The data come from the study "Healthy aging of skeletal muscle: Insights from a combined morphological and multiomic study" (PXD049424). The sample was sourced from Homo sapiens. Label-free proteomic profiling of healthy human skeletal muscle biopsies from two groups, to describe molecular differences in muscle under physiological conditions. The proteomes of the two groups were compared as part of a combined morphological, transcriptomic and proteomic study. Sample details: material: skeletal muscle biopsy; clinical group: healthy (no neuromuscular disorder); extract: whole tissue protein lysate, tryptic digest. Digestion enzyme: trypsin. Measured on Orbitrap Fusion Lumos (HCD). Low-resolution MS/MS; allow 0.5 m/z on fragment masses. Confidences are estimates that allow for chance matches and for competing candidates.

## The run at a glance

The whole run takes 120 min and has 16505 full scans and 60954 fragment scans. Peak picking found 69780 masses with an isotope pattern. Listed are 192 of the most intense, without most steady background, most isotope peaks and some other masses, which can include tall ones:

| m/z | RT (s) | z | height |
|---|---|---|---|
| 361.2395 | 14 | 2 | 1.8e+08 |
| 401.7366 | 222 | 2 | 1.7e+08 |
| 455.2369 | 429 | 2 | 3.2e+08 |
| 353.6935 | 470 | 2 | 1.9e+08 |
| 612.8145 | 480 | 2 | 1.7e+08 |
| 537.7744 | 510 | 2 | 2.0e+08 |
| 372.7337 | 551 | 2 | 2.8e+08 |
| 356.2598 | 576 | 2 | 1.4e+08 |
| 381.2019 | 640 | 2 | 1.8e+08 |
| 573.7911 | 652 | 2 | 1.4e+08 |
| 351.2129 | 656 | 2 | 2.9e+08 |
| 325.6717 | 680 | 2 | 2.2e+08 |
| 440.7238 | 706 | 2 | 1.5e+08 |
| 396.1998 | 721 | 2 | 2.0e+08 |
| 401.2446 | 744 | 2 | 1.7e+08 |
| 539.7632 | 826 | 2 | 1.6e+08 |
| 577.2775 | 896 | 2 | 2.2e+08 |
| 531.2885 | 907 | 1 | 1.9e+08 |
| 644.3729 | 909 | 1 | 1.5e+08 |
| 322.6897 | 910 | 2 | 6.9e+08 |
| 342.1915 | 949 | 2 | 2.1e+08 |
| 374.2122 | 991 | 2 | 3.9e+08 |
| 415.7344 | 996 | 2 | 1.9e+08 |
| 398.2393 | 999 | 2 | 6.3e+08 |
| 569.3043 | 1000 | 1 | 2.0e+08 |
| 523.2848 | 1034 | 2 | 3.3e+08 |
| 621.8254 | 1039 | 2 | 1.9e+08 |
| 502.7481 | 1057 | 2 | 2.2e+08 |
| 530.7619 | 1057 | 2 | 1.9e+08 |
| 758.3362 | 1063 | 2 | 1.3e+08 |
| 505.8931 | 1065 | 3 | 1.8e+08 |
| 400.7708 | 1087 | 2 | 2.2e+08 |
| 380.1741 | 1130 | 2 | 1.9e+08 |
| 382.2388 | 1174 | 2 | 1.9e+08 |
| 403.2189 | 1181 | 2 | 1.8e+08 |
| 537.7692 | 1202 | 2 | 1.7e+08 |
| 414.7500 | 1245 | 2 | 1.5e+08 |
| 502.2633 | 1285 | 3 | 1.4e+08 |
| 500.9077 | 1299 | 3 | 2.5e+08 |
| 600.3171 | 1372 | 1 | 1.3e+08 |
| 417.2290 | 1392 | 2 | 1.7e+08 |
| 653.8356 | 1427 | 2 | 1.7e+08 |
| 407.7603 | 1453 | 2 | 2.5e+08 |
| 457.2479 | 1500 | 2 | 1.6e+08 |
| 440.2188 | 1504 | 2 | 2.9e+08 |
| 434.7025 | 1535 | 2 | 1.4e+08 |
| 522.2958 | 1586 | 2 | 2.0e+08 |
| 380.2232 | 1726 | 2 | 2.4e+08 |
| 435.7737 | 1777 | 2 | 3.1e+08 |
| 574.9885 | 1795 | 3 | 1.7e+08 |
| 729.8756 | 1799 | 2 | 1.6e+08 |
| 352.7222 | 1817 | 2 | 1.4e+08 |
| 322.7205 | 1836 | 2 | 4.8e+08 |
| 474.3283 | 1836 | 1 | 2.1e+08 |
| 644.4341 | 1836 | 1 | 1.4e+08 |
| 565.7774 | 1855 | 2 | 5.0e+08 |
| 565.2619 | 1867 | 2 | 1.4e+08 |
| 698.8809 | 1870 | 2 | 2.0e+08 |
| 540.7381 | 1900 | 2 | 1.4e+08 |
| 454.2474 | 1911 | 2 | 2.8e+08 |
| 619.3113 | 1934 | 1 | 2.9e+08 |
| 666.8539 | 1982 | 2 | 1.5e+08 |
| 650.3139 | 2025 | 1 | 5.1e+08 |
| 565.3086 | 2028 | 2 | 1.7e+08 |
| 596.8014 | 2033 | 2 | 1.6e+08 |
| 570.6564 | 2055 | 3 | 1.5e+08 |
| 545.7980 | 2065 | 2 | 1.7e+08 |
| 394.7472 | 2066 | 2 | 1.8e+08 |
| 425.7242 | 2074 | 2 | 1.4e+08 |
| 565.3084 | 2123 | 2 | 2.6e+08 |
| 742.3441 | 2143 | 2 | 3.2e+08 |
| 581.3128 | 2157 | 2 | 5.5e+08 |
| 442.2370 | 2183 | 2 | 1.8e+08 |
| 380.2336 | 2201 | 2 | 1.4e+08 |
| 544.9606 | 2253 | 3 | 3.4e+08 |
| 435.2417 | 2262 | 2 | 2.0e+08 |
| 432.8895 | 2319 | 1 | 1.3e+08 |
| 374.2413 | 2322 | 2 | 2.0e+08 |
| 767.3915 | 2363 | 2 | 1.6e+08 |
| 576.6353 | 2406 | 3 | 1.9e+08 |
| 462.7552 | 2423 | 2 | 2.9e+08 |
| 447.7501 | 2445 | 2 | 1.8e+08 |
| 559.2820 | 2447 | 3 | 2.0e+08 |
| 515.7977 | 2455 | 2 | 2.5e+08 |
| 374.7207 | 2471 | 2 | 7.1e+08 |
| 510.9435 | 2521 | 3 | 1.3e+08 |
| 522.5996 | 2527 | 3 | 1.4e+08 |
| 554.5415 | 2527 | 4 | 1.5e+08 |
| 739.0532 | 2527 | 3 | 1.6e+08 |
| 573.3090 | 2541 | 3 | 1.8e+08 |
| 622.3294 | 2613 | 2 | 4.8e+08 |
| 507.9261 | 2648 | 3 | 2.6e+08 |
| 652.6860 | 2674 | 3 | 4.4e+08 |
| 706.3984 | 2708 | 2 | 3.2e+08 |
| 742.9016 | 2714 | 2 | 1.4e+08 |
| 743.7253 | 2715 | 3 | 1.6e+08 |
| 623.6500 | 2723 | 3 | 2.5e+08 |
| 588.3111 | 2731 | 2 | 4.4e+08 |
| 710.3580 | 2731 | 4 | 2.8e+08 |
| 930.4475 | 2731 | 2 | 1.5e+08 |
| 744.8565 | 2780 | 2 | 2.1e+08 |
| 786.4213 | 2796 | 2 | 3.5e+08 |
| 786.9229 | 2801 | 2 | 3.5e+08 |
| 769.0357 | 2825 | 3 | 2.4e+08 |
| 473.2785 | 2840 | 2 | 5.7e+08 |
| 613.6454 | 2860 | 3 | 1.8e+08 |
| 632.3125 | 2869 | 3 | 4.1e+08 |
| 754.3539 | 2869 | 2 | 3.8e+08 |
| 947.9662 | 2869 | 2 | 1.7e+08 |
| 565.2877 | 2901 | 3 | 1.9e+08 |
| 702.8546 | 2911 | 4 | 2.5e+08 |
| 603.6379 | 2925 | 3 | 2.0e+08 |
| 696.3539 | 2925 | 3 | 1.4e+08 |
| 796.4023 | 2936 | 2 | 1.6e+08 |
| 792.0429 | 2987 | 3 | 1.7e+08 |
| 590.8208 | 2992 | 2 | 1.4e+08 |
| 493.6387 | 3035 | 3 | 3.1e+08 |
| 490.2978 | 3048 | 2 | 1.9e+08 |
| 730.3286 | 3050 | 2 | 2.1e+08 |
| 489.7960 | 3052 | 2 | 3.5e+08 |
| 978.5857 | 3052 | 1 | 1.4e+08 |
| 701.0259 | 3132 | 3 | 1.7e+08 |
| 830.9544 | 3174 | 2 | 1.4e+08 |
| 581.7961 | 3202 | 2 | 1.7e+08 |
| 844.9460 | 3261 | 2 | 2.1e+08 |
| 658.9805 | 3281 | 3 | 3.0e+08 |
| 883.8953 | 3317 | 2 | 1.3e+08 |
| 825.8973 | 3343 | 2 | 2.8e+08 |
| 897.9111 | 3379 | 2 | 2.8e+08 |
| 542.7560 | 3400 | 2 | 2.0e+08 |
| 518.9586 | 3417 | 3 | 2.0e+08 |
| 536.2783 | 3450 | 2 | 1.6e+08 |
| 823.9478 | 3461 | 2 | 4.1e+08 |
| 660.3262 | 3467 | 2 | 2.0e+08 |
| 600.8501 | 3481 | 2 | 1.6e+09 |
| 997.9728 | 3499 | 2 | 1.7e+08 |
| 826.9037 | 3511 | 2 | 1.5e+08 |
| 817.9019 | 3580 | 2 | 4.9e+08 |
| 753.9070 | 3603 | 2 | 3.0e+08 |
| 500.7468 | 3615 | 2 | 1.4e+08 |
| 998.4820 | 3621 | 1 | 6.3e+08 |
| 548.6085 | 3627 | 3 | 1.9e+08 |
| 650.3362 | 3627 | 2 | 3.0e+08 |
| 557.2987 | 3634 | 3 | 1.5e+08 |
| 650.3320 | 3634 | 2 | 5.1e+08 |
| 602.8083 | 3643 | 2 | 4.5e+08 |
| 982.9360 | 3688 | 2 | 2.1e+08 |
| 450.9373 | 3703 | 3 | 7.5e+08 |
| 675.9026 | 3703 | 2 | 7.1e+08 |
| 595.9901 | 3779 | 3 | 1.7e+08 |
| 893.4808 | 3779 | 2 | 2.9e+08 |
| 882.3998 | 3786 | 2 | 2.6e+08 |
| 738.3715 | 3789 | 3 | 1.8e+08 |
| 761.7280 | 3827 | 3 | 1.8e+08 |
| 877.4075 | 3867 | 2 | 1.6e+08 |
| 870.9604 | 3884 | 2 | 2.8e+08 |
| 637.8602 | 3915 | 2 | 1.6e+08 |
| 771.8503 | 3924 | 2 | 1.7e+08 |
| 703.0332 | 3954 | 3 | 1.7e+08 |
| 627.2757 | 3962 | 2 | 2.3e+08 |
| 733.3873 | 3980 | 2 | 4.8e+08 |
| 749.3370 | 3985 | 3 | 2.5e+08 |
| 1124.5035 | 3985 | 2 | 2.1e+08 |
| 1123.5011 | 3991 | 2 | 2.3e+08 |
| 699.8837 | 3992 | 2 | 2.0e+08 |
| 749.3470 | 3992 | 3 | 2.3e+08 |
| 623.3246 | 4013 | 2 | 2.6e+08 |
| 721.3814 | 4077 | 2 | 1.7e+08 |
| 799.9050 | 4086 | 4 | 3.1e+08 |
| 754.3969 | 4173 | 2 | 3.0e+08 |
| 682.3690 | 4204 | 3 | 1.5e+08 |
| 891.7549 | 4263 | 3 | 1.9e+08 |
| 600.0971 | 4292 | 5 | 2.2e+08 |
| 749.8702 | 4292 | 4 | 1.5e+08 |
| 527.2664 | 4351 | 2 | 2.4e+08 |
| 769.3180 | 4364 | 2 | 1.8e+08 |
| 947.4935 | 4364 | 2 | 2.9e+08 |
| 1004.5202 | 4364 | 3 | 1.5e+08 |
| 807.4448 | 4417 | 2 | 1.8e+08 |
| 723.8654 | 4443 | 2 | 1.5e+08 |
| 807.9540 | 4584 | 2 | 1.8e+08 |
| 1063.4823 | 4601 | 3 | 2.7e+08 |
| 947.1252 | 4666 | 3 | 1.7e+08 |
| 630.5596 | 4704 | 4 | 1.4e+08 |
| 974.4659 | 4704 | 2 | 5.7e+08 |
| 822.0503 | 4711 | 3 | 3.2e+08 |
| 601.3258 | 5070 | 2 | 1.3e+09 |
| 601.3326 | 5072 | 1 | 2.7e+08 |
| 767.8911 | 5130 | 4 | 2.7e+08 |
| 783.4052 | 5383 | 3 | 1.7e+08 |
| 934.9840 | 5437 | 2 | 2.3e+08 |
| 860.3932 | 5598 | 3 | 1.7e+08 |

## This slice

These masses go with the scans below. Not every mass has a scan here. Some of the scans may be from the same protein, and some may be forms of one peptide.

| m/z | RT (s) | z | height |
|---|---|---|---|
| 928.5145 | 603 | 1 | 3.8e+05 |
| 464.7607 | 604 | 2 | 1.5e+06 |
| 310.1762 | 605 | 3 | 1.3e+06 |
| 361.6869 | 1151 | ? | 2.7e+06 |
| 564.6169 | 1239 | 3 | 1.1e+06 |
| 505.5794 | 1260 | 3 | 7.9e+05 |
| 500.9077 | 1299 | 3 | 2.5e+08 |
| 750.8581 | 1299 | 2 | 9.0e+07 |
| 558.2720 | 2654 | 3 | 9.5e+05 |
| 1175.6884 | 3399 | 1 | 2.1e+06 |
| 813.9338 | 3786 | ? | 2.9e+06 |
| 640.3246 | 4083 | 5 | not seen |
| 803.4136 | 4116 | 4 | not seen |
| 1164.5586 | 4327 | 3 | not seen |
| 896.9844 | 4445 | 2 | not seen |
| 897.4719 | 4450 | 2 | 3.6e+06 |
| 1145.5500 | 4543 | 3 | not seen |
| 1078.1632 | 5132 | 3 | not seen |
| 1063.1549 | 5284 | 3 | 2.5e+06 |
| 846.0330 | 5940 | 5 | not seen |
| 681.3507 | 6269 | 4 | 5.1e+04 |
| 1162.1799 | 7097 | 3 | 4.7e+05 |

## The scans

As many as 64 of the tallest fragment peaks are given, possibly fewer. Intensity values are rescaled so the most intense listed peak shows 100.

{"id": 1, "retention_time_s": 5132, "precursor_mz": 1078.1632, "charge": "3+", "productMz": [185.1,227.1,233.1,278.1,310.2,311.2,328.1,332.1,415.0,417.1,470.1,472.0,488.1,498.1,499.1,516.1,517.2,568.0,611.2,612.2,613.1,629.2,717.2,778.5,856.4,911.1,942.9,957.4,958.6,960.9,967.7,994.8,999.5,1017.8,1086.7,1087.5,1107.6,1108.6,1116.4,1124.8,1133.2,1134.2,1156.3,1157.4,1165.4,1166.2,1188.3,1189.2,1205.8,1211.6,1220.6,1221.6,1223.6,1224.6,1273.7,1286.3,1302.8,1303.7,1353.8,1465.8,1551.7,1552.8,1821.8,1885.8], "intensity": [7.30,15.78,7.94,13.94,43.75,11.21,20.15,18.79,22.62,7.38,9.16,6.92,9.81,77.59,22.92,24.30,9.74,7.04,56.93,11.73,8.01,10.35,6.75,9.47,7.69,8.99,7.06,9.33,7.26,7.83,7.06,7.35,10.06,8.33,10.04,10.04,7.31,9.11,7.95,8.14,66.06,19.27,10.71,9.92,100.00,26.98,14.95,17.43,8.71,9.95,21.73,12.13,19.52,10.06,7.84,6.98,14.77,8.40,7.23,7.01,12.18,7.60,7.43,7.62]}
Candidates:
1. [+27.9949]-C[+57.0215]PETLFQPSFIGM[+15.9949]ESAGIHETTYNSIMK [85%]
2. something else [15%]
Annotation: y2 at 278.1, y7 at 856.4, y8 at 957.4, y10 at 1223.6, y14 at 1551.7, y17^2 at 942.9, y18^2 at 999.5, y20^2 at 1116.4, y21^2 at 1165.4, y23^2 at 1302.8, b3 at 415.0, b4 at 516.1, b5 at 629.2, b21^2 at 1189.2, y20-18^2 at 1107.6, b4-18 at 498.1, b5-18 at 611.2, b16-18 at 1821.8, a4 at 488.1, b4-18+i at 499.1, b4+i at 517.2, b5-18+i at 612.2, y8+i at 958.6, y10+i at 1224.6

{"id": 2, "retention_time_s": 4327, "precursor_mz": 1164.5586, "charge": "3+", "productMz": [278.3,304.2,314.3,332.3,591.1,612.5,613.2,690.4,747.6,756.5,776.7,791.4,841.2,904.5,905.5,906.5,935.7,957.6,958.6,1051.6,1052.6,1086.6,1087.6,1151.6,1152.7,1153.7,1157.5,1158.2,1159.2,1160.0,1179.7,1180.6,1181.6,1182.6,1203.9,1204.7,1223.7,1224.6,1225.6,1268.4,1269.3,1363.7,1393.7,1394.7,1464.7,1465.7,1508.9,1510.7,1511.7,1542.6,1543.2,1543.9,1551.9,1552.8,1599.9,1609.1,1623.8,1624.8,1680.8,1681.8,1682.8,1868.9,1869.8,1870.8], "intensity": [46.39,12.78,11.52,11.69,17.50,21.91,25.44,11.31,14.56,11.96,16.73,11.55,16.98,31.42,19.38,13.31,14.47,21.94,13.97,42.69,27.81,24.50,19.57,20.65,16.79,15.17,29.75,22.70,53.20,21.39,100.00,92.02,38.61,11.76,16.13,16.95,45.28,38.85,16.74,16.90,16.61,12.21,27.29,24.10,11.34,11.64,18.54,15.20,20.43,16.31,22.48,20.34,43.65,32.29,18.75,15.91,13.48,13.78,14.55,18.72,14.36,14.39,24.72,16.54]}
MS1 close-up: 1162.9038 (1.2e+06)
Against scan 1, this peptide measures about 259.19 Da heavier. The peaks in common include scan 1's y2, y8, y10 and y14.
Candidates:
1. FRC[+57.0215]PETLFQPSFIGMESAGIHETTYNSIMK [99%]
Annotation: y2 at 278.3, y8 at 957.6, y9 at 1086.6, y10 at 1223.7, y10^2 at 612.5, y12 at 1393.7, y13 at 1464.7, y14 at 1551.9, y14^2 at 776.7, y17 at 1868.9, y21^2 at 1157.5, b2 at 304.2, b5 at 690.4, b6 at 791.4, b7 at 904.5, b8 at 1051.6, b9 at 1179.7, b11 at 1363.7, b12 at 1510.7, b13 at 1623.8, b21^2 at 1203.9, b22^2 at 1268.4, y15^2 or b14^2 at 841.2, y15 or b14 at 1680.8, b7+i at 905.5, y8+i at 958.6, b8+i at 1052.6, y9+i at 1087.6, b9+i at 1180.6, y10+i at 1224.6, y12+i at 1394.7, y14+i at 1552.8, b13+i at 1624.8

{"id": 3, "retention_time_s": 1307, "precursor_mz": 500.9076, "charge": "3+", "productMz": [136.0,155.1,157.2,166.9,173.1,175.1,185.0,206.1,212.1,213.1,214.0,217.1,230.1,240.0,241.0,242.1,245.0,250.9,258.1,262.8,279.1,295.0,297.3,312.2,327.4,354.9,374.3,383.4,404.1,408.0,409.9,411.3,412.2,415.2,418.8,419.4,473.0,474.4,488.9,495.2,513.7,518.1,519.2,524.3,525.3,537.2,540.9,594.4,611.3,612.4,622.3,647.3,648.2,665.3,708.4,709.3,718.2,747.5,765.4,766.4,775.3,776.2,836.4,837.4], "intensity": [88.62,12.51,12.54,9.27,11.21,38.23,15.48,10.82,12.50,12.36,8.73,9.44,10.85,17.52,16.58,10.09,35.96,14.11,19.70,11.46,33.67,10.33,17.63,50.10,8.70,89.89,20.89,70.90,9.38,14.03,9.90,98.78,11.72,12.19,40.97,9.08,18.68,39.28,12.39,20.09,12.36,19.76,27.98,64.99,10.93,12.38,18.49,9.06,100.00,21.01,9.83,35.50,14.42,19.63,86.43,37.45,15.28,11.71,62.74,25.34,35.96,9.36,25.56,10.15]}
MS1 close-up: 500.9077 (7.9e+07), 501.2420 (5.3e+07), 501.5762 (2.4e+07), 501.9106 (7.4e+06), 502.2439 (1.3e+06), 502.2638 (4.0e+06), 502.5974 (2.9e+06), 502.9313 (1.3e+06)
Candidates:
1. QEYDEAGPSIVHR [99%]
Annotation: y1 at 175.1, y2 at 312.2, y3 at 411.3, y3^2 at 206.1, y4 at 524.3, y4^2 at 262.8, y5 at 611.3, y6 at 708.4, y6^2 at 354.9, y7 at 765.4, y7^2 at 383.4, y8 at 836.4, y8^2 at 418.8, y10^2 at 540.9, y11^2 at 622.3, b2 at 258.1, b5 at 665.3, b3-17 at 404.1, b4-18 at 518.1, a2 at 230.1, p-18^3 at 495.2, imm. Y at 136.0, y3+i at 412.2, y4+i at 525.3, y5+i at 612.4, y6+i at 709.3, y7+i at 766.4, y8+i at 837.4

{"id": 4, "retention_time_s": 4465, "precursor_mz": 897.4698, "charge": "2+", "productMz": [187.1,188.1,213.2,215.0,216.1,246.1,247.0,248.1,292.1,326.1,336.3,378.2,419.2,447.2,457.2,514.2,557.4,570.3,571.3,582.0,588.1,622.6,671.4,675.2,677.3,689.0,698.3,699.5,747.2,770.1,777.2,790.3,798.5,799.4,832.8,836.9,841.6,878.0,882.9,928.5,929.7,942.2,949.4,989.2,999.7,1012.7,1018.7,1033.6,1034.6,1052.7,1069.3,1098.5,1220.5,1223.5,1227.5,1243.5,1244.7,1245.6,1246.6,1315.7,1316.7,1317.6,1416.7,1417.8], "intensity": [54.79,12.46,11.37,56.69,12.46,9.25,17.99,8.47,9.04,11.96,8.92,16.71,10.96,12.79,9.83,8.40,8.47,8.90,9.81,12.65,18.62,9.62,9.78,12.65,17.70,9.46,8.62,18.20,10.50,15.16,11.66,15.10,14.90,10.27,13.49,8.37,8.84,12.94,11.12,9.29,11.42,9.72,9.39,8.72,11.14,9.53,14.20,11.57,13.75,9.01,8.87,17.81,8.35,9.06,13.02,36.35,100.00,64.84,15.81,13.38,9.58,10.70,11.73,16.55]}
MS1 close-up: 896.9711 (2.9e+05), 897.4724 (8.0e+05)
Candidates:
1. TIYTAPLDMLQ[+0.9840]VTQAK [75%]
2. something else [25%]
Annotation: y4 at 447.2, y6 at 675.2, y9 at 1034.6, y11 at 1244.7, y12 at 1315.7, y13 at 1416.7, b2 at 215.0, b3 at 378.2, a2 at 187.1, y11+i at 1245.6, y12+i at 1316.7

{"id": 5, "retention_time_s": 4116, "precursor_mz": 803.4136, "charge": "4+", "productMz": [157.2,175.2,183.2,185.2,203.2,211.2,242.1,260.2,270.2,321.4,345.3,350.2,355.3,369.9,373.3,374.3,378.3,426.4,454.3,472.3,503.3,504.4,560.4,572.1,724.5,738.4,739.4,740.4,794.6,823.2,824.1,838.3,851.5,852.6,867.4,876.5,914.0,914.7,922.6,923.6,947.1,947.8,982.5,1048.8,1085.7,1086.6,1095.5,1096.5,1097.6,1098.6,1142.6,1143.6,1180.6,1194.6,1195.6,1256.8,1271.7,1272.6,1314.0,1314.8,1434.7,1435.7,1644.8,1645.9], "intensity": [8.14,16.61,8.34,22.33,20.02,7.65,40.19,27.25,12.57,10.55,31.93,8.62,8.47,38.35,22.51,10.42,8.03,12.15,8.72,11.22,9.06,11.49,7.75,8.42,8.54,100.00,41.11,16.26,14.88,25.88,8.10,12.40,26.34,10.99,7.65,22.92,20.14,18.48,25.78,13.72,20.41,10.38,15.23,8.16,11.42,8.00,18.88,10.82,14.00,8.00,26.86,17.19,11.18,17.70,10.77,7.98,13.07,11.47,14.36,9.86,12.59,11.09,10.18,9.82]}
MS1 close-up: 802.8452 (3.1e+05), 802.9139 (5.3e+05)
Candidates:
1. TTGIVLDSGDGVTHNVPIYEGYALPHAIMR[+14.0157] [35%]
2. something else [65%]
Annotation: y4 at 504.4, y5^2 at 321.4, y6 at 738.4, y6^2 at 369.9, y7 at 851.5, y7^2 at 426.4, y8 at 922.6, y9 at 1085.7, y10 at 1142.6, y10^2 at 572.1, y11 at 1271.7, y12 at 1434.7, y14 at 1644.8, y18^2 at 1048.8, y24^2 at 1314.0, y25^3 at 914.0, y26^3 at 947.1, b2 at 203.2, b3 at 260.2, b4 at 373.3, b5 at 472.3, b23^2 at 1180.6, b2-18 at 185.2, b3-18 at 242.1, b4-18 at 355.3, b5-18 at 454.3, b12-18 at 1097.6, a2 at 175.2, a4 at 345.3, y6+i at 739.4, y7+i at 852.6, y8+i at 923.6, y9+i at 1086.6, b12-18+i at 1098.6, y10+i at 1143.6, y11+i at 1272.6, y12+i at 1435.7, y14+i at 1645.9

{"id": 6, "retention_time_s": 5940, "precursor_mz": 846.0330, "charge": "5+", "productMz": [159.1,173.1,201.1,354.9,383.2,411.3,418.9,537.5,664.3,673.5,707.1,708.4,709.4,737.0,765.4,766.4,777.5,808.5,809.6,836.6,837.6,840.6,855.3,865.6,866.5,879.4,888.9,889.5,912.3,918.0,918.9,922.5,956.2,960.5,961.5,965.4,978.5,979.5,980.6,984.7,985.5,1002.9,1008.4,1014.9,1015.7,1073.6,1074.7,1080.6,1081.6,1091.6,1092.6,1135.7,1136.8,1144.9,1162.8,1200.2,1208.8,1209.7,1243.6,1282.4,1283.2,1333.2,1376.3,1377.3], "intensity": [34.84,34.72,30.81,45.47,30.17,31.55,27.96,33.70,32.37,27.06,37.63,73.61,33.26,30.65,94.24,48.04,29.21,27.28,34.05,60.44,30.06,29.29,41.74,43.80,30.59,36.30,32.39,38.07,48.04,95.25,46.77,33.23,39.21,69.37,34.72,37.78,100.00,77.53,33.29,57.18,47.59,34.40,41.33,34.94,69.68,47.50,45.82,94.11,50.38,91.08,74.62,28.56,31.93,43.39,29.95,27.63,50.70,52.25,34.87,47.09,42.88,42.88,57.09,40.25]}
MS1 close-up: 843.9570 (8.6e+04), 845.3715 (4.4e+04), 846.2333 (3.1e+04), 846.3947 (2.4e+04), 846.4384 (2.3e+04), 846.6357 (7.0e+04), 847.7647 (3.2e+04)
Against scan 3, this peptide measures about 2725.43 Da heavier. The peaks in common include that scan's y3, y6, y7, y8 and y8^2.
Candidates:
1. KYSVWIGGSILASLSTFQQMWITKQEYDEAGPSIVHR [99%]
Annotation: y3 at 411.3, y6 at 708.4, y7 at 765.4, y8 at 836.6, y8^2 at 418.9, y9 at 965.4, y11 at 1243.6, y19^2 at 1144.9, y20^2 at 1208.8, y21^2 at 1282.4, y21^3 at 855.3, y23^2 at 1376.3, y23^3 at 918.0, y25^3 at 984.7, y26^3 at 1008.4, b5 at 664.3, b6 at 777.5, b9 at 978.5, b10 at 1091.6, y19-18^2 at 1135.7, y10 or y18^2 at 1080.6, imm. W at 159.1, y6+i at 709.4, y7+i at 766.4, y8+i at 837.6, b9+i at 979.5, b10+i at 1092.6

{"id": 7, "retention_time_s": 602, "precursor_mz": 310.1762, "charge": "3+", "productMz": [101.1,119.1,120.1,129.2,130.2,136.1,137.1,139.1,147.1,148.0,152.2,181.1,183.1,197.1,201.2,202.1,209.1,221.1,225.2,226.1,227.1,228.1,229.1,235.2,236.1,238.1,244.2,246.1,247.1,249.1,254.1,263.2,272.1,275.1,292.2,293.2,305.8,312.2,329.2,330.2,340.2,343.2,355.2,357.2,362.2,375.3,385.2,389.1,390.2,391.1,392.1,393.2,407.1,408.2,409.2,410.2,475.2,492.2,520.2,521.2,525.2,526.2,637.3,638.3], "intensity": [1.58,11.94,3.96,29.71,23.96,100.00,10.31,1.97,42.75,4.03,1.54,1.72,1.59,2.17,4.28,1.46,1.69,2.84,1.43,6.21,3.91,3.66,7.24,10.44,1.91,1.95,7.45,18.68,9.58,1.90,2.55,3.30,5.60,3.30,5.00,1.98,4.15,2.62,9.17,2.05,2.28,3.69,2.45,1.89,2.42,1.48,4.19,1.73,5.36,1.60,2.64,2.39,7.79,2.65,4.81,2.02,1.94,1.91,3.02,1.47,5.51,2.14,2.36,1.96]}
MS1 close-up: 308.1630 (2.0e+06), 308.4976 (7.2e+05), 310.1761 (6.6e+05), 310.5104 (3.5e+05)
Candidates:
1. YKDLYVK [98%]
Annotation: y1 at 147.1, y2 at 246.1, y3 at 409.2, y5 at 637.3, b2 at 292.2, b3 at 407.1, b4 at 520.2, y2-17 at 229.1, b2-17 at 275.1, b3-17 at 390.2, imm. Y at 136.1, b3-17+i at 391.1, b3+i at 408.2

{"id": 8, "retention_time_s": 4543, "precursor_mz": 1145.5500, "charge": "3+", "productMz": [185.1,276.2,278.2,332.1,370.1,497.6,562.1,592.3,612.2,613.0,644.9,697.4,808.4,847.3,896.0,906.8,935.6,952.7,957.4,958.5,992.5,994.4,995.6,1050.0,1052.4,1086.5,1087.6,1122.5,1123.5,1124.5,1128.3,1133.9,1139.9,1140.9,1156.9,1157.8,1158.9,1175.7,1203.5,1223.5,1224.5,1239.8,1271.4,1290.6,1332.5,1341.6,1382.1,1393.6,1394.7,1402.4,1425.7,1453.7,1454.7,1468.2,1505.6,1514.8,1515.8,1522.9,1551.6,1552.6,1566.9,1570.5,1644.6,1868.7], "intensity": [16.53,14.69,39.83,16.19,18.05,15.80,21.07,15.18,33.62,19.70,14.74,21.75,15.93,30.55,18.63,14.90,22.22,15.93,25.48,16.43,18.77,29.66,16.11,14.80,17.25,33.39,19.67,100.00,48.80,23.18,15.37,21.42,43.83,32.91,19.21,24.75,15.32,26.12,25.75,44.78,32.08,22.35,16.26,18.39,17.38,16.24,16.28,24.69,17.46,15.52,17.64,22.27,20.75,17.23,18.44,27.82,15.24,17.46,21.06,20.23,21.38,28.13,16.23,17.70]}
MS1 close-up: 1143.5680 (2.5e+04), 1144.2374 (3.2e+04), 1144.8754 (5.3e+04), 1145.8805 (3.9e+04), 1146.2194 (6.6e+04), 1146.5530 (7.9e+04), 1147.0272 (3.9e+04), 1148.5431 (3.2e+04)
Compared with scan 2, this peptide measures about 57.03 Da lighter. The peaks in common include scan 2's y2, y8, y9, y10, y10^2, y12, y14 and y17. Moved by the same mass, divided by the ion's charge: that scan's b7 to 847.3, b8 to 994.4, b9 to 1122.5, b12 to 1453.7, b22^2 to 1239.8.
Candidates:
1. FRCPETLFQPSFIGMESAGIHETTYNSIMK [99%]
Annotation: y2 at 278.2, y5 at 592.3, y8 at 957.4, y9 at 1086.5, y10 at 1223.5, y10^2 at 612.2, y12 at 1393.6, y12^2 at 697.4, y14 at 1551.6, y16^2 at 906.8, y17 at 1868.7, y21^2 at 1156.9, y27^2 at 1514.8, b7 at 847.3, b8 at 994.4, b9 at 1122.5, b12 at 1453.7, b19^2 at 1050.0, b22^2 at 1239.8, b23^2 at 1290.6, b27^2 at 1522.9, a2 at 276.2, a12 at 1425.7, b29^2 or y29^2 at 1644.6, y8+i at 958.5, b8+i at 995.6, y9+i at 1087.6, b9+i at 1123.5, y10+i at 1224.5, y12+i at 1394.7, b12+i at 1454.7, y14+i at 1552.6

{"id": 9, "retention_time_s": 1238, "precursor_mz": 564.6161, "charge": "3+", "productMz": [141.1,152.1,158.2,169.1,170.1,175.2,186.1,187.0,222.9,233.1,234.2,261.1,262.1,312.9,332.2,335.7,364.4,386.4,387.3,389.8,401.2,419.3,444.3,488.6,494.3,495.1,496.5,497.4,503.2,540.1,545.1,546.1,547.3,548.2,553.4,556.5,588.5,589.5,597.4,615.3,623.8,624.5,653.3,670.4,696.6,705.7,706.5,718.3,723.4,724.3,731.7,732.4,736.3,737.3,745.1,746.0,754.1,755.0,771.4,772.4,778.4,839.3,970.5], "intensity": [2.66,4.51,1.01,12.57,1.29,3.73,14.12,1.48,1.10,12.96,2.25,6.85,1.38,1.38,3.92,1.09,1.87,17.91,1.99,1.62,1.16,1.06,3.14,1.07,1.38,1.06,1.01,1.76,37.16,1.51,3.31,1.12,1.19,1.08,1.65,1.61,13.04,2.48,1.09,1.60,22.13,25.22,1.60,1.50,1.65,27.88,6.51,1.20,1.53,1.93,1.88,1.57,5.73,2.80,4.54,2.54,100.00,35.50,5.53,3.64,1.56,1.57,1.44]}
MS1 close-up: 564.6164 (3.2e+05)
Candidates:
1. GQPYASTTDTPELRR [99%]
Annotation: y1 at 175.2, y3 at 444.3, y6 at 771.4, y6^2 at 386.4, y9^2 at 545.1, y10^2 at 588.5, y11^2 at 623.8, y12^2 at 705.7, y13^2 at 754.1, b2 at 186.1, b2-17 at 169.1

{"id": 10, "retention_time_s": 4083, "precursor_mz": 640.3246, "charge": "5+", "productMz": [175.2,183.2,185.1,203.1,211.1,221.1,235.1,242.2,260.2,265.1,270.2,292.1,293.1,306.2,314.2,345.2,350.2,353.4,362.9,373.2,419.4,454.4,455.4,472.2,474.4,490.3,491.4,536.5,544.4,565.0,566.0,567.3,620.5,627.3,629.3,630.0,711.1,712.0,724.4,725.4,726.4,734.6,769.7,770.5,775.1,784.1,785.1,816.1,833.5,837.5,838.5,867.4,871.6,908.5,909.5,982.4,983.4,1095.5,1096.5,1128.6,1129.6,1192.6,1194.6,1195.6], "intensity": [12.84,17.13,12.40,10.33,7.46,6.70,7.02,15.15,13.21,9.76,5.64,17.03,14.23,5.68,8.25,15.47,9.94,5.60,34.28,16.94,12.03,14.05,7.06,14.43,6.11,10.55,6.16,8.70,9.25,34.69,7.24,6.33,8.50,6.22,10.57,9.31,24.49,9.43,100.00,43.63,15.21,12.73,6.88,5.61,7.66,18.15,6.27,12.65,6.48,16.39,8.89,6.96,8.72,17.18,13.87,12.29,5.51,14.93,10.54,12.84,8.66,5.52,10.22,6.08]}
Candidates:
1. TTGIVLDSGDGVTHN[+0.9840]VPIYEGYALPHAIMR [60%]
2. TTGIVLDSGDGVTHNVPIYEGYALPHAIMR via the M+1 peak [20%]
3. something else [20%]
Either deamidation, or the instrument picked a heavier isotope.
Annotation under the best match: y1 at 175.2, y2 at 306.2, y4 at 490.3, y5 at 627.3, y5^2 at 314.2, y6 at 724.4, y6^2 at 362.9, y7 at 837.5, y8 at 908.5, y9^2 at 536.5, y10 at 1128.6, y10^2 at 565.0, y11^2 at 629.3, y12^2 at 711.1, y14^2 at 816.1, b2 at 203.1, b3 at 260.2, b4 at 373.2, b2-18 at 185.1, b3-18 at 242.2, b6-18 at 567.3, a4 at 345.2, y3 or y7^2 at 419.4, b5 or y4-18 at 472.2, y6+i at 725.4, y7+i at 838.5, y10+i at 1129.6

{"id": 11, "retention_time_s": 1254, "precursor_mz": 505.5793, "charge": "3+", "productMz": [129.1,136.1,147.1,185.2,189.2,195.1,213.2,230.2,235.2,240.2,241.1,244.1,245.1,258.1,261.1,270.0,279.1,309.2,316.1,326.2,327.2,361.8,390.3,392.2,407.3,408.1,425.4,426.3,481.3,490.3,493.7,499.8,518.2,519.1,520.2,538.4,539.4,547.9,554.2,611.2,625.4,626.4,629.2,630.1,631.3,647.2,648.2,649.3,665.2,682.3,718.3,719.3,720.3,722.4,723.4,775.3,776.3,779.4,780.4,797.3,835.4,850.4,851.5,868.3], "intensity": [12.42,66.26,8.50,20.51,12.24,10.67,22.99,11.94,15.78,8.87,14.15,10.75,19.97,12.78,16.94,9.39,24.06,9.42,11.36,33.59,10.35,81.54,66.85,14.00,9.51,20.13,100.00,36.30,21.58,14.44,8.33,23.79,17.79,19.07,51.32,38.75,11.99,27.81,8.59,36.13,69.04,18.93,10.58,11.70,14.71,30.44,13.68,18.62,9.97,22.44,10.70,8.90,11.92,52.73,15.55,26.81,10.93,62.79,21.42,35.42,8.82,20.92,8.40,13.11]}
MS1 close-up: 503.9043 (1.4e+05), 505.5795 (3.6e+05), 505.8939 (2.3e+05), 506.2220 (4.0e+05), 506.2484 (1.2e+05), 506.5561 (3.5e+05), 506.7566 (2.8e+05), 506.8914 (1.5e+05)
Against scan 3, the neutral mass is about 14.02 Da heavier. Shared peaks include scan 3's b2 and b5. Shifted by that mass, divided by the ion's charge: that scan's y1 to 189.2, y2 to 326.2, y3 to 425.4, y3^2 to 213.2, y4 to 538.4.
Candidates:
1. QEYDEAGPSIVHR[+14.0157] [90%]
Annotation: y1 at 189.2, y2 at 326.2, y3 at 425.4, y3^2 at 213.2, y4 at 538.4, y5 at 625.4, y6 at 722.4, y6^2 at 361.8, y7 at 779.4, y7^2 at 390.3, y8 at 850.4, y9^2 at 490.3, y10^2 at 547.9, b2 at 258.1, b5 at 665.2, y2-17 at 309.2, y3-18 at 407.3, b2-18 at 240.2, b2-17 at 241.1, b4-18 at 518.2, b5-18 at 647.2, b6-18 at 718.3, b7-18 at 775.3, a2 at 230.2, p-18^3 at 499.8, imm. Y at 136.1, y3+i at 426.3, y4+i at 539.4, y5+i at 626.4, y6+i at 723.4, b7-18+i at 776.3, y7+i at 780.4, y8+i at 851.5

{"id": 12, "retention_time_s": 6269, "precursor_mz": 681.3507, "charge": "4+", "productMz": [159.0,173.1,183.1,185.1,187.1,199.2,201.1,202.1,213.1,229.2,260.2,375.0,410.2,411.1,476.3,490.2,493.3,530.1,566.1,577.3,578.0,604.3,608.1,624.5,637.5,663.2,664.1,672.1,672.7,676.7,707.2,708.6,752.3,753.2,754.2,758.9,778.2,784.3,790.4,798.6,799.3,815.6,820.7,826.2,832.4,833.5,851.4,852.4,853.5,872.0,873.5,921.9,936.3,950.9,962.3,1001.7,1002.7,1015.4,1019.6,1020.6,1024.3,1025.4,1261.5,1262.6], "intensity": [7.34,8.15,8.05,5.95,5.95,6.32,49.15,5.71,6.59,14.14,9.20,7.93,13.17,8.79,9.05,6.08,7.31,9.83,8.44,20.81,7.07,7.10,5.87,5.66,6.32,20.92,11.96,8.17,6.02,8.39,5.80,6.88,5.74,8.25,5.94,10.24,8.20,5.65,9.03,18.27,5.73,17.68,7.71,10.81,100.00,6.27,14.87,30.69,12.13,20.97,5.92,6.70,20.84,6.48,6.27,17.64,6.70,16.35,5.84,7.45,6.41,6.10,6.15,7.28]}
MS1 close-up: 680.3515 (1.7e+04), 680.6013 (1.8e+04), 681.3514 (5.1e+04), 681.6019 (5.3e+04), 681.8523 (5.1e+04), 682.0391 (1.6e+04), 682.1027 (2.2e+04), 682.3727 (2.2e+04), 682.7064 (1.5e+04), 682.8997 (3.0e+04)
Candidates:
1. DLTDYLMKILTERGYSFVTTAER [99%]
Annotation: y4 at 476.3, y5 at 577.3, y10^2 at 566.1, y12^2 at 708.6, y13^2 at 758.9, y14^2 at 815.6, y15^2 at 872.0, y16^2 at 936.3, y17^2 at 1001.7, y20^3 at 798.6, y21^3 at 832.4, b2 at 229.2, b5 at 608.1, b7 at 852.4, b17^2 at 1024.3, a2 at 201.1, b7+i at 853.5

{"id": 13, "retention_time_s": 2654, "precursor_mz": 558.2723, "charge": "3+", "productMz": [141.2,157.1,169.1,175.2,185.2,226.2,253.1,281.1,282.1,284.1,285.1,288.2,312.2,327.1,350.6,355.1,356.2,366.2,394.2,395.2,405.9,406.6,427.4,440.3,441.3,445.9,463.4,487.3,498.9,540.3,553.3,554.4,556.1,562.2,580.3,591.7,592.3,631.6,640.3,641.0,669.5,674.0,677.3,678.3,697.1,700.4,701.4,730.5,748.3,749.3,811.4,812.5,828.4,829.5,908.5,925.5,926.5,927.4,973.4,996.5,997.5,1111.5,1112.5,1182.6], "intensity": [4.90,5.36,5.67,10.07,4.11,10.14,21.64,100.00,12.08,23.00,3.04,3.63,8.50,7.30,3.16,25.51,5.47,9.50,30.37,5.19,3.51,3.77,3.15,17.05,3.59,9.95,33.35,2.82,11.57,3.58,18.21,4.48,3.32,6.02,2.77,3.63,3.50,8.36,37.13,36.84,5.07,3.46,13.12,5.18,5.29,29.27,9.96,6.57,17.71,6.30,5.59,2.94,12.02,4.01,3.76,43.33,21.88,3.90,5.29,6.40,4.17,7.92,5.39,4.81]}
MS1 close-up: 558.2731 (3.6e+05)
Candidates:
1. C[+39.9949]HIPADAPQFIQHR [75%]
2. something else [25%]
Annotation: y1 at 175.2, y2 at 312.2, y3 at 440.3, y4 at 553.3, y5 at 700.4, y6 at 828.4, y7 at 925.5, y7^2 at 463.4, y8 at 996.5, y8^2 at 498.9, y9 at 1111.5, y10 at 1182.6, y10^2 at 591.7, y11^2 at 640.3, y12^2 at 697.1, b2 at 281.1, b2^2 at 141.2, b3 at 394.2, b5 at 562.2, b6 at 677.3, b7 at 748.3, b9 at 973.4, b9^2 at 487.3, y6-17 at 811.4, y7-17 at 908.5, a2 at 253.1, a3 at 366.2, b3+i at 395.2, y3+i at 441.3, y4+i at 554.4, b6+i at 678.3, y5+i at 701.4, b7+i at 749.3, y6-17+i at 812.5, y6+i at 829.5, y7+i at 926.5, y8+i at 997.5, y9+i at 1112.5

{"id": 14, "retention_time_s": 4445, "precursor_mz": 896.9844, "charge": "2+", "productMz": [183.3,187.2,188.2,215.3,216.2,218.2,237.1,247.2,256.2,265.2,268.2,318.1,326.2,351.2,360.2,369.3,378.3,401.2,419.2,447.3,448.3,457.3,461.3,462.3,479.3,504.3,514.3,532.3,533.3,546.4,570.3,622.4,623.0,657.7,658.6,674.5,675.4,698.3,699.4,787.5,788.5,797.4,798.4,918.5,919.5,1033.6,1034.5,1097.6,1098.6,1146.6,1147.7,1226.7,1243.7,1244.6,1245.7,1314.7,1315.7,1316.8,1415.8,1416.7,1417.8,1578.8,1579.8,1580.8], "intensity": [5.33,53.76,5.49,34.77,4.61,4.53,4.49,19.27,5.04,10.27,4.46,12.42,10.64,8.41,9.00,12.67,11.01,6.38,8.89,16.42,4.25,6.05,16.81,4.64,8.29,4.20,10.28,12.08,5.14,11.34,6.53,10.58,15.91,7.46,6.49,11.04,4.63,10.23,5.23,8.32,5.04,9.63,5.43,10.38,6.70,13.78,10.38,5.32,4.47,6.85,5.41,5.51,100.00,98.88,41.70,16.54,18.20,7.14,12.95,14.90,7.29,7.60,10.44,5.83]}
Candidates:
1. TIYTAPLDMLQVTQAK [90%]
Annotation: y2 at 218.2, y4 at 447.3, y5 at 546.4, y6 at 674.5, y7 at 787.5, y8 at 918.5, y9 at 1033.6, y10 at 1146.6, y11 at 1243.7, y11^2 at 622.4, y12 at 1314.7, y13 at 1415.8, y14 at 1578.8, b2 at 215.3, b3 at 378.3, b4 at 479.3, y11-17 at 1226.7, b3-18 at 360.2, b4-18 at 461.3, b5-18 at 532.3, a2 at 187.2, y4+i at 448.3, y6+i at 675.4, y7+i at 788.5, y8+i at 919.5, y9+i at 1034.5, y10+i at 1147.7, y11+i at 1244.6

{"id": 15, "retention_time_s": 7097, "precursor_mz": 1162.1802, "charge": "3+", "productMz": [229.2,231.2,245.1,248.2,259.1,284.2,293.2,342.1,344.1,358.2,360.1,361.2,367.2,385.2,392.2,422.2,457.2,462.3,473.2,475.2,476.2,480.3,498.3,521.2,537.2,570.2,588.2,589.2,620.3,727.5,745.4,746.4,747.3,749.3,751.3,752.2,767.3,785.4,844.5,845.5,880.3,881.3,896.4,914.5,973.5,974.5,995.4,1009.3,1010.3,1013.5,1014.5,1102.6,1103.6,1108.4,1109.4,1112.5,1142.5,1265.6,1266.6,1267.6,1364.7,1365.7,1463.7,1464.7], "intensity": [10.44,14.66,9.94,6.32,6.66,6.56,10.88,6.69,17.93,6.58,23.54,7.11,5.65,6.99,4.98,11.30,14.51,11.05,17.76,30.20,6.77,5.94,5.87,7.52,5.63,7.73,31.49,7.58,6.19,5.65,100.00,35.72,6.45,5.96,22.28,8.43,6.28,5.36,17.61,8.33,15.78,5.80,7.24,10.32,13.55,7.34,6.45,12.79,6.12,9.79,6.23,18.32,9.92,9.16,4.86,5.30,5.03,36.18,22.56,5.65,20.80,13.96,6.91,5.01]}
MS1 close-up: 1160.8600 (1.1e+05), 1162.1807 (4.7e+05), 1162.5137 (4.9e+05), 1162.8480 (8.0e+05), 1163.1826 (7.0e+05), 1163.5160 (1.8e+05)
Candidates:
1. [+42.0106]-ADDEDYEEVVEYYTEEVVYEEVPGETITK [99%]
Annotation: y2 at 248.2, y4 at 462.3, y7 at 745.4, y8 at 844.5, y9 at 973.5, y10 at 1102.6, y11 at 1265.6, y12 at 1364.7, y13 at 1463.7, b2 at 229.2, b3 at 344.1, b4 at 473.2, b5 at 588.2, b6 at 751.3, b7 at 880.3, b8 at 1009.3, b9 at 1108.4, y2-17 at 231.2, y7-18 at 727.5, b5-18 at 570.2, b5+i at 589.2, y7+i at 746.4, b6+i at 752.2, y8+i at 845.5, b7+i at 881.3, y9+i at 974.5, b8+i at 1010.3, y10+i at 1103.6, b9+i at 1109.4, y11+i at 1266.6, y12+i at 1365.7, y13+i at 1464.7

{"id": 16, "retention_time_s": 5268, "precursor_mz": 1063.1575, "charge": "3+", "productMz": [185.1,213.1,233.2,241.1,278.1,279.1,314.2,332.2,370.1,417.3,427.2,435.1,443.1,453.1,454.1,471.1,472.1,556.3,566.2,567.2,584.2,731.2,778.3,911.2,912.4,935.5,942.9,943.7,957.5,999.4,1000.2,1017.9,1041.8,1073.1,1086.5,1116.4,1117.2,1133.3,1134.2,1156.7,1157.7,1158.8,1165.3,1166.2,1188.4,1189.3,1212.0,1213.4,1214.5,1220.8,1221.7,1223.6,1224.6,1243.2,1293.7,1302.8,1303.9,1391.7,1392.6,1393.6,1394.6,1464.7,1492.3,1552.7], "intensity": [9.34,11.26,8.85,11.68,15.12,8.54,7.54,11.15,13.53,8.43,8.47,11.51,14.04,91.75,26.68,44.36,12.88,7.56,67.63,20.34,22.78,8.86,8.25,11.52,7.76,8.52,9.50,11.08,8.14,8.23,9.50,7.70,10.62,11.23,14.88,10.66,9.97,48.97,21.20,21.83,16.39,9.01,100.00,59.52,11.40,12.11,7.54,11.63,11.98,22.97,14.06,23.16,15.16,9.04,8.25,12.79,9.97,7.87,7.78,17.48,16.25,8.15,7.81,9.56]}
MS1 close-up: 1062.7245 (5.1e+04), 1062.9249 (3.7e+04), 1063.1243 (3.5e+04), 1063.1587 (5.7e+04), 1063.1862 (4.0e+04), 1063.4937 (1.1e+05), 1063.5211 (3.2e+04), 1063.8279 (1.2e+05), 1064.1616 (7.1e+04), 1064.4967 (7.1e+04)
Candidates: no confident match

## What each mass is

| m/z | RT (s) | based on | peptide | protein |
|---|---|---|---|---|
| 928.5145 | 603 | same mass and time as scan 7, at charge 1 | YKDLYVK | NEB |
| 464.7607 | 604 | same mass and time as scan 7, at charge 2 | YKDLYVK | NEB |
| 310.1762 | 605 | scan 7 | YKDLYVK | NEB |
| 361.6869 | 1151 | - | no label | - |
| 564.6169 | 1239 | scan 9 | GQPYASTTDTPELRR | NEB |
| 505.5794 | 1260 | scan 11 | QEYDEAGPSIVHR[+14.0157] | ACTA1 (or a close relative) |
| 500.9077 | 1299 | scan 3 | QEYDEAGPSIVHR | ACTA1 (or a close relative) |
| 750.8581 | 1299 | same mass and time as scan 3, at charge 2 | QEYDEAGPSIVHR | ACTA1 (or a close relative) |
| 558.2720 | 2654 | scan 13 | C[+39.9949]HIPADAPQFIQHR (uncertain) | NEB, if the peptide is right |
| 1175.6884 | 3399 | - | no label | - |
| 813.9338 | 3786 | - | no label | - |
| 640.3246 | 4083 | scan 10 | TTGIVLDSGDGVTHN[+0.9840]VPIYEGYALPHAIMR (uncertain) | ACTA1 (or a close relative), if the peptide is right |
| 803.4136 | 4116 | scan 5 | TTGIVLDSGDGVTHNVPIYEGYALPHAIMR[+14.0157] (only a guess) | ACTA1 (or a close relative), if the peptide is right |
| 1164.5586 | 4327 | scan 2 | FRC[+57.0215]PETLFQPSFIGMESAGIHETTYNSIMK | ACTA1 (or a close relative) |
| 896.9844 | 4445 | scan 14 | TIYTAPLDMLQVTQAK | NEB |
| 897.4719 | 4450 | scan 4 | TIYTAPLDMLQ[+0.9840]VTQAK (uncertain) | NEB, if the peptide is right |
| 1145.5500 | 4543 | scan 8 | FRCPETLFQPSFIGMESAGIHETTYNSIMK | ACTA1 (or a close relative) |
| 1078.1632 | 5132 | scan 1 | [+27.9949]-C[+57.0215]PETLFQPSFIGM[+15.9949]ESAGIHETTYNSIMK | ACTA1 (or a close relative) |
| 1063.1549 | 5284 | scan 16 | no label | - |
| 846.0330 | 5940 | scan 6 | KYSVWIGGSILASLSTFQQMWITKQEYDEAGPSIVHR | ACTA1 |
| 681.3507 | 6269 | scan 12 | DLTDYLMKILTERGYSFVTTAER | ACTA1 (or a close relative) |
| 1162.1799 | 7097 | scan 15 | [+42.0106]-ADDEDYEEVVEYYTEEVVYEEVPGETITK | NEB |

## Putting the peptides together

- Scans 1, 2, 3, 6, 8, 11 and 12: 5 peptides of Actin, alpha skeletal muscle (ACTA1, P68133). These scans cover residues 186-208, 257-286 and 338-374 of its 377 residues. 4 of the peptides could also come from a close relative. Scans 5 and 10 may belong here too.
- Scans 7, 9, 14 and 15: 4 peptides of Nebulin (NEB, P20929). These scans cover residues 2-30, 110-124, 669-675 and 891-906 of its 8525 residues. Scans 4 and 13 may belong here too.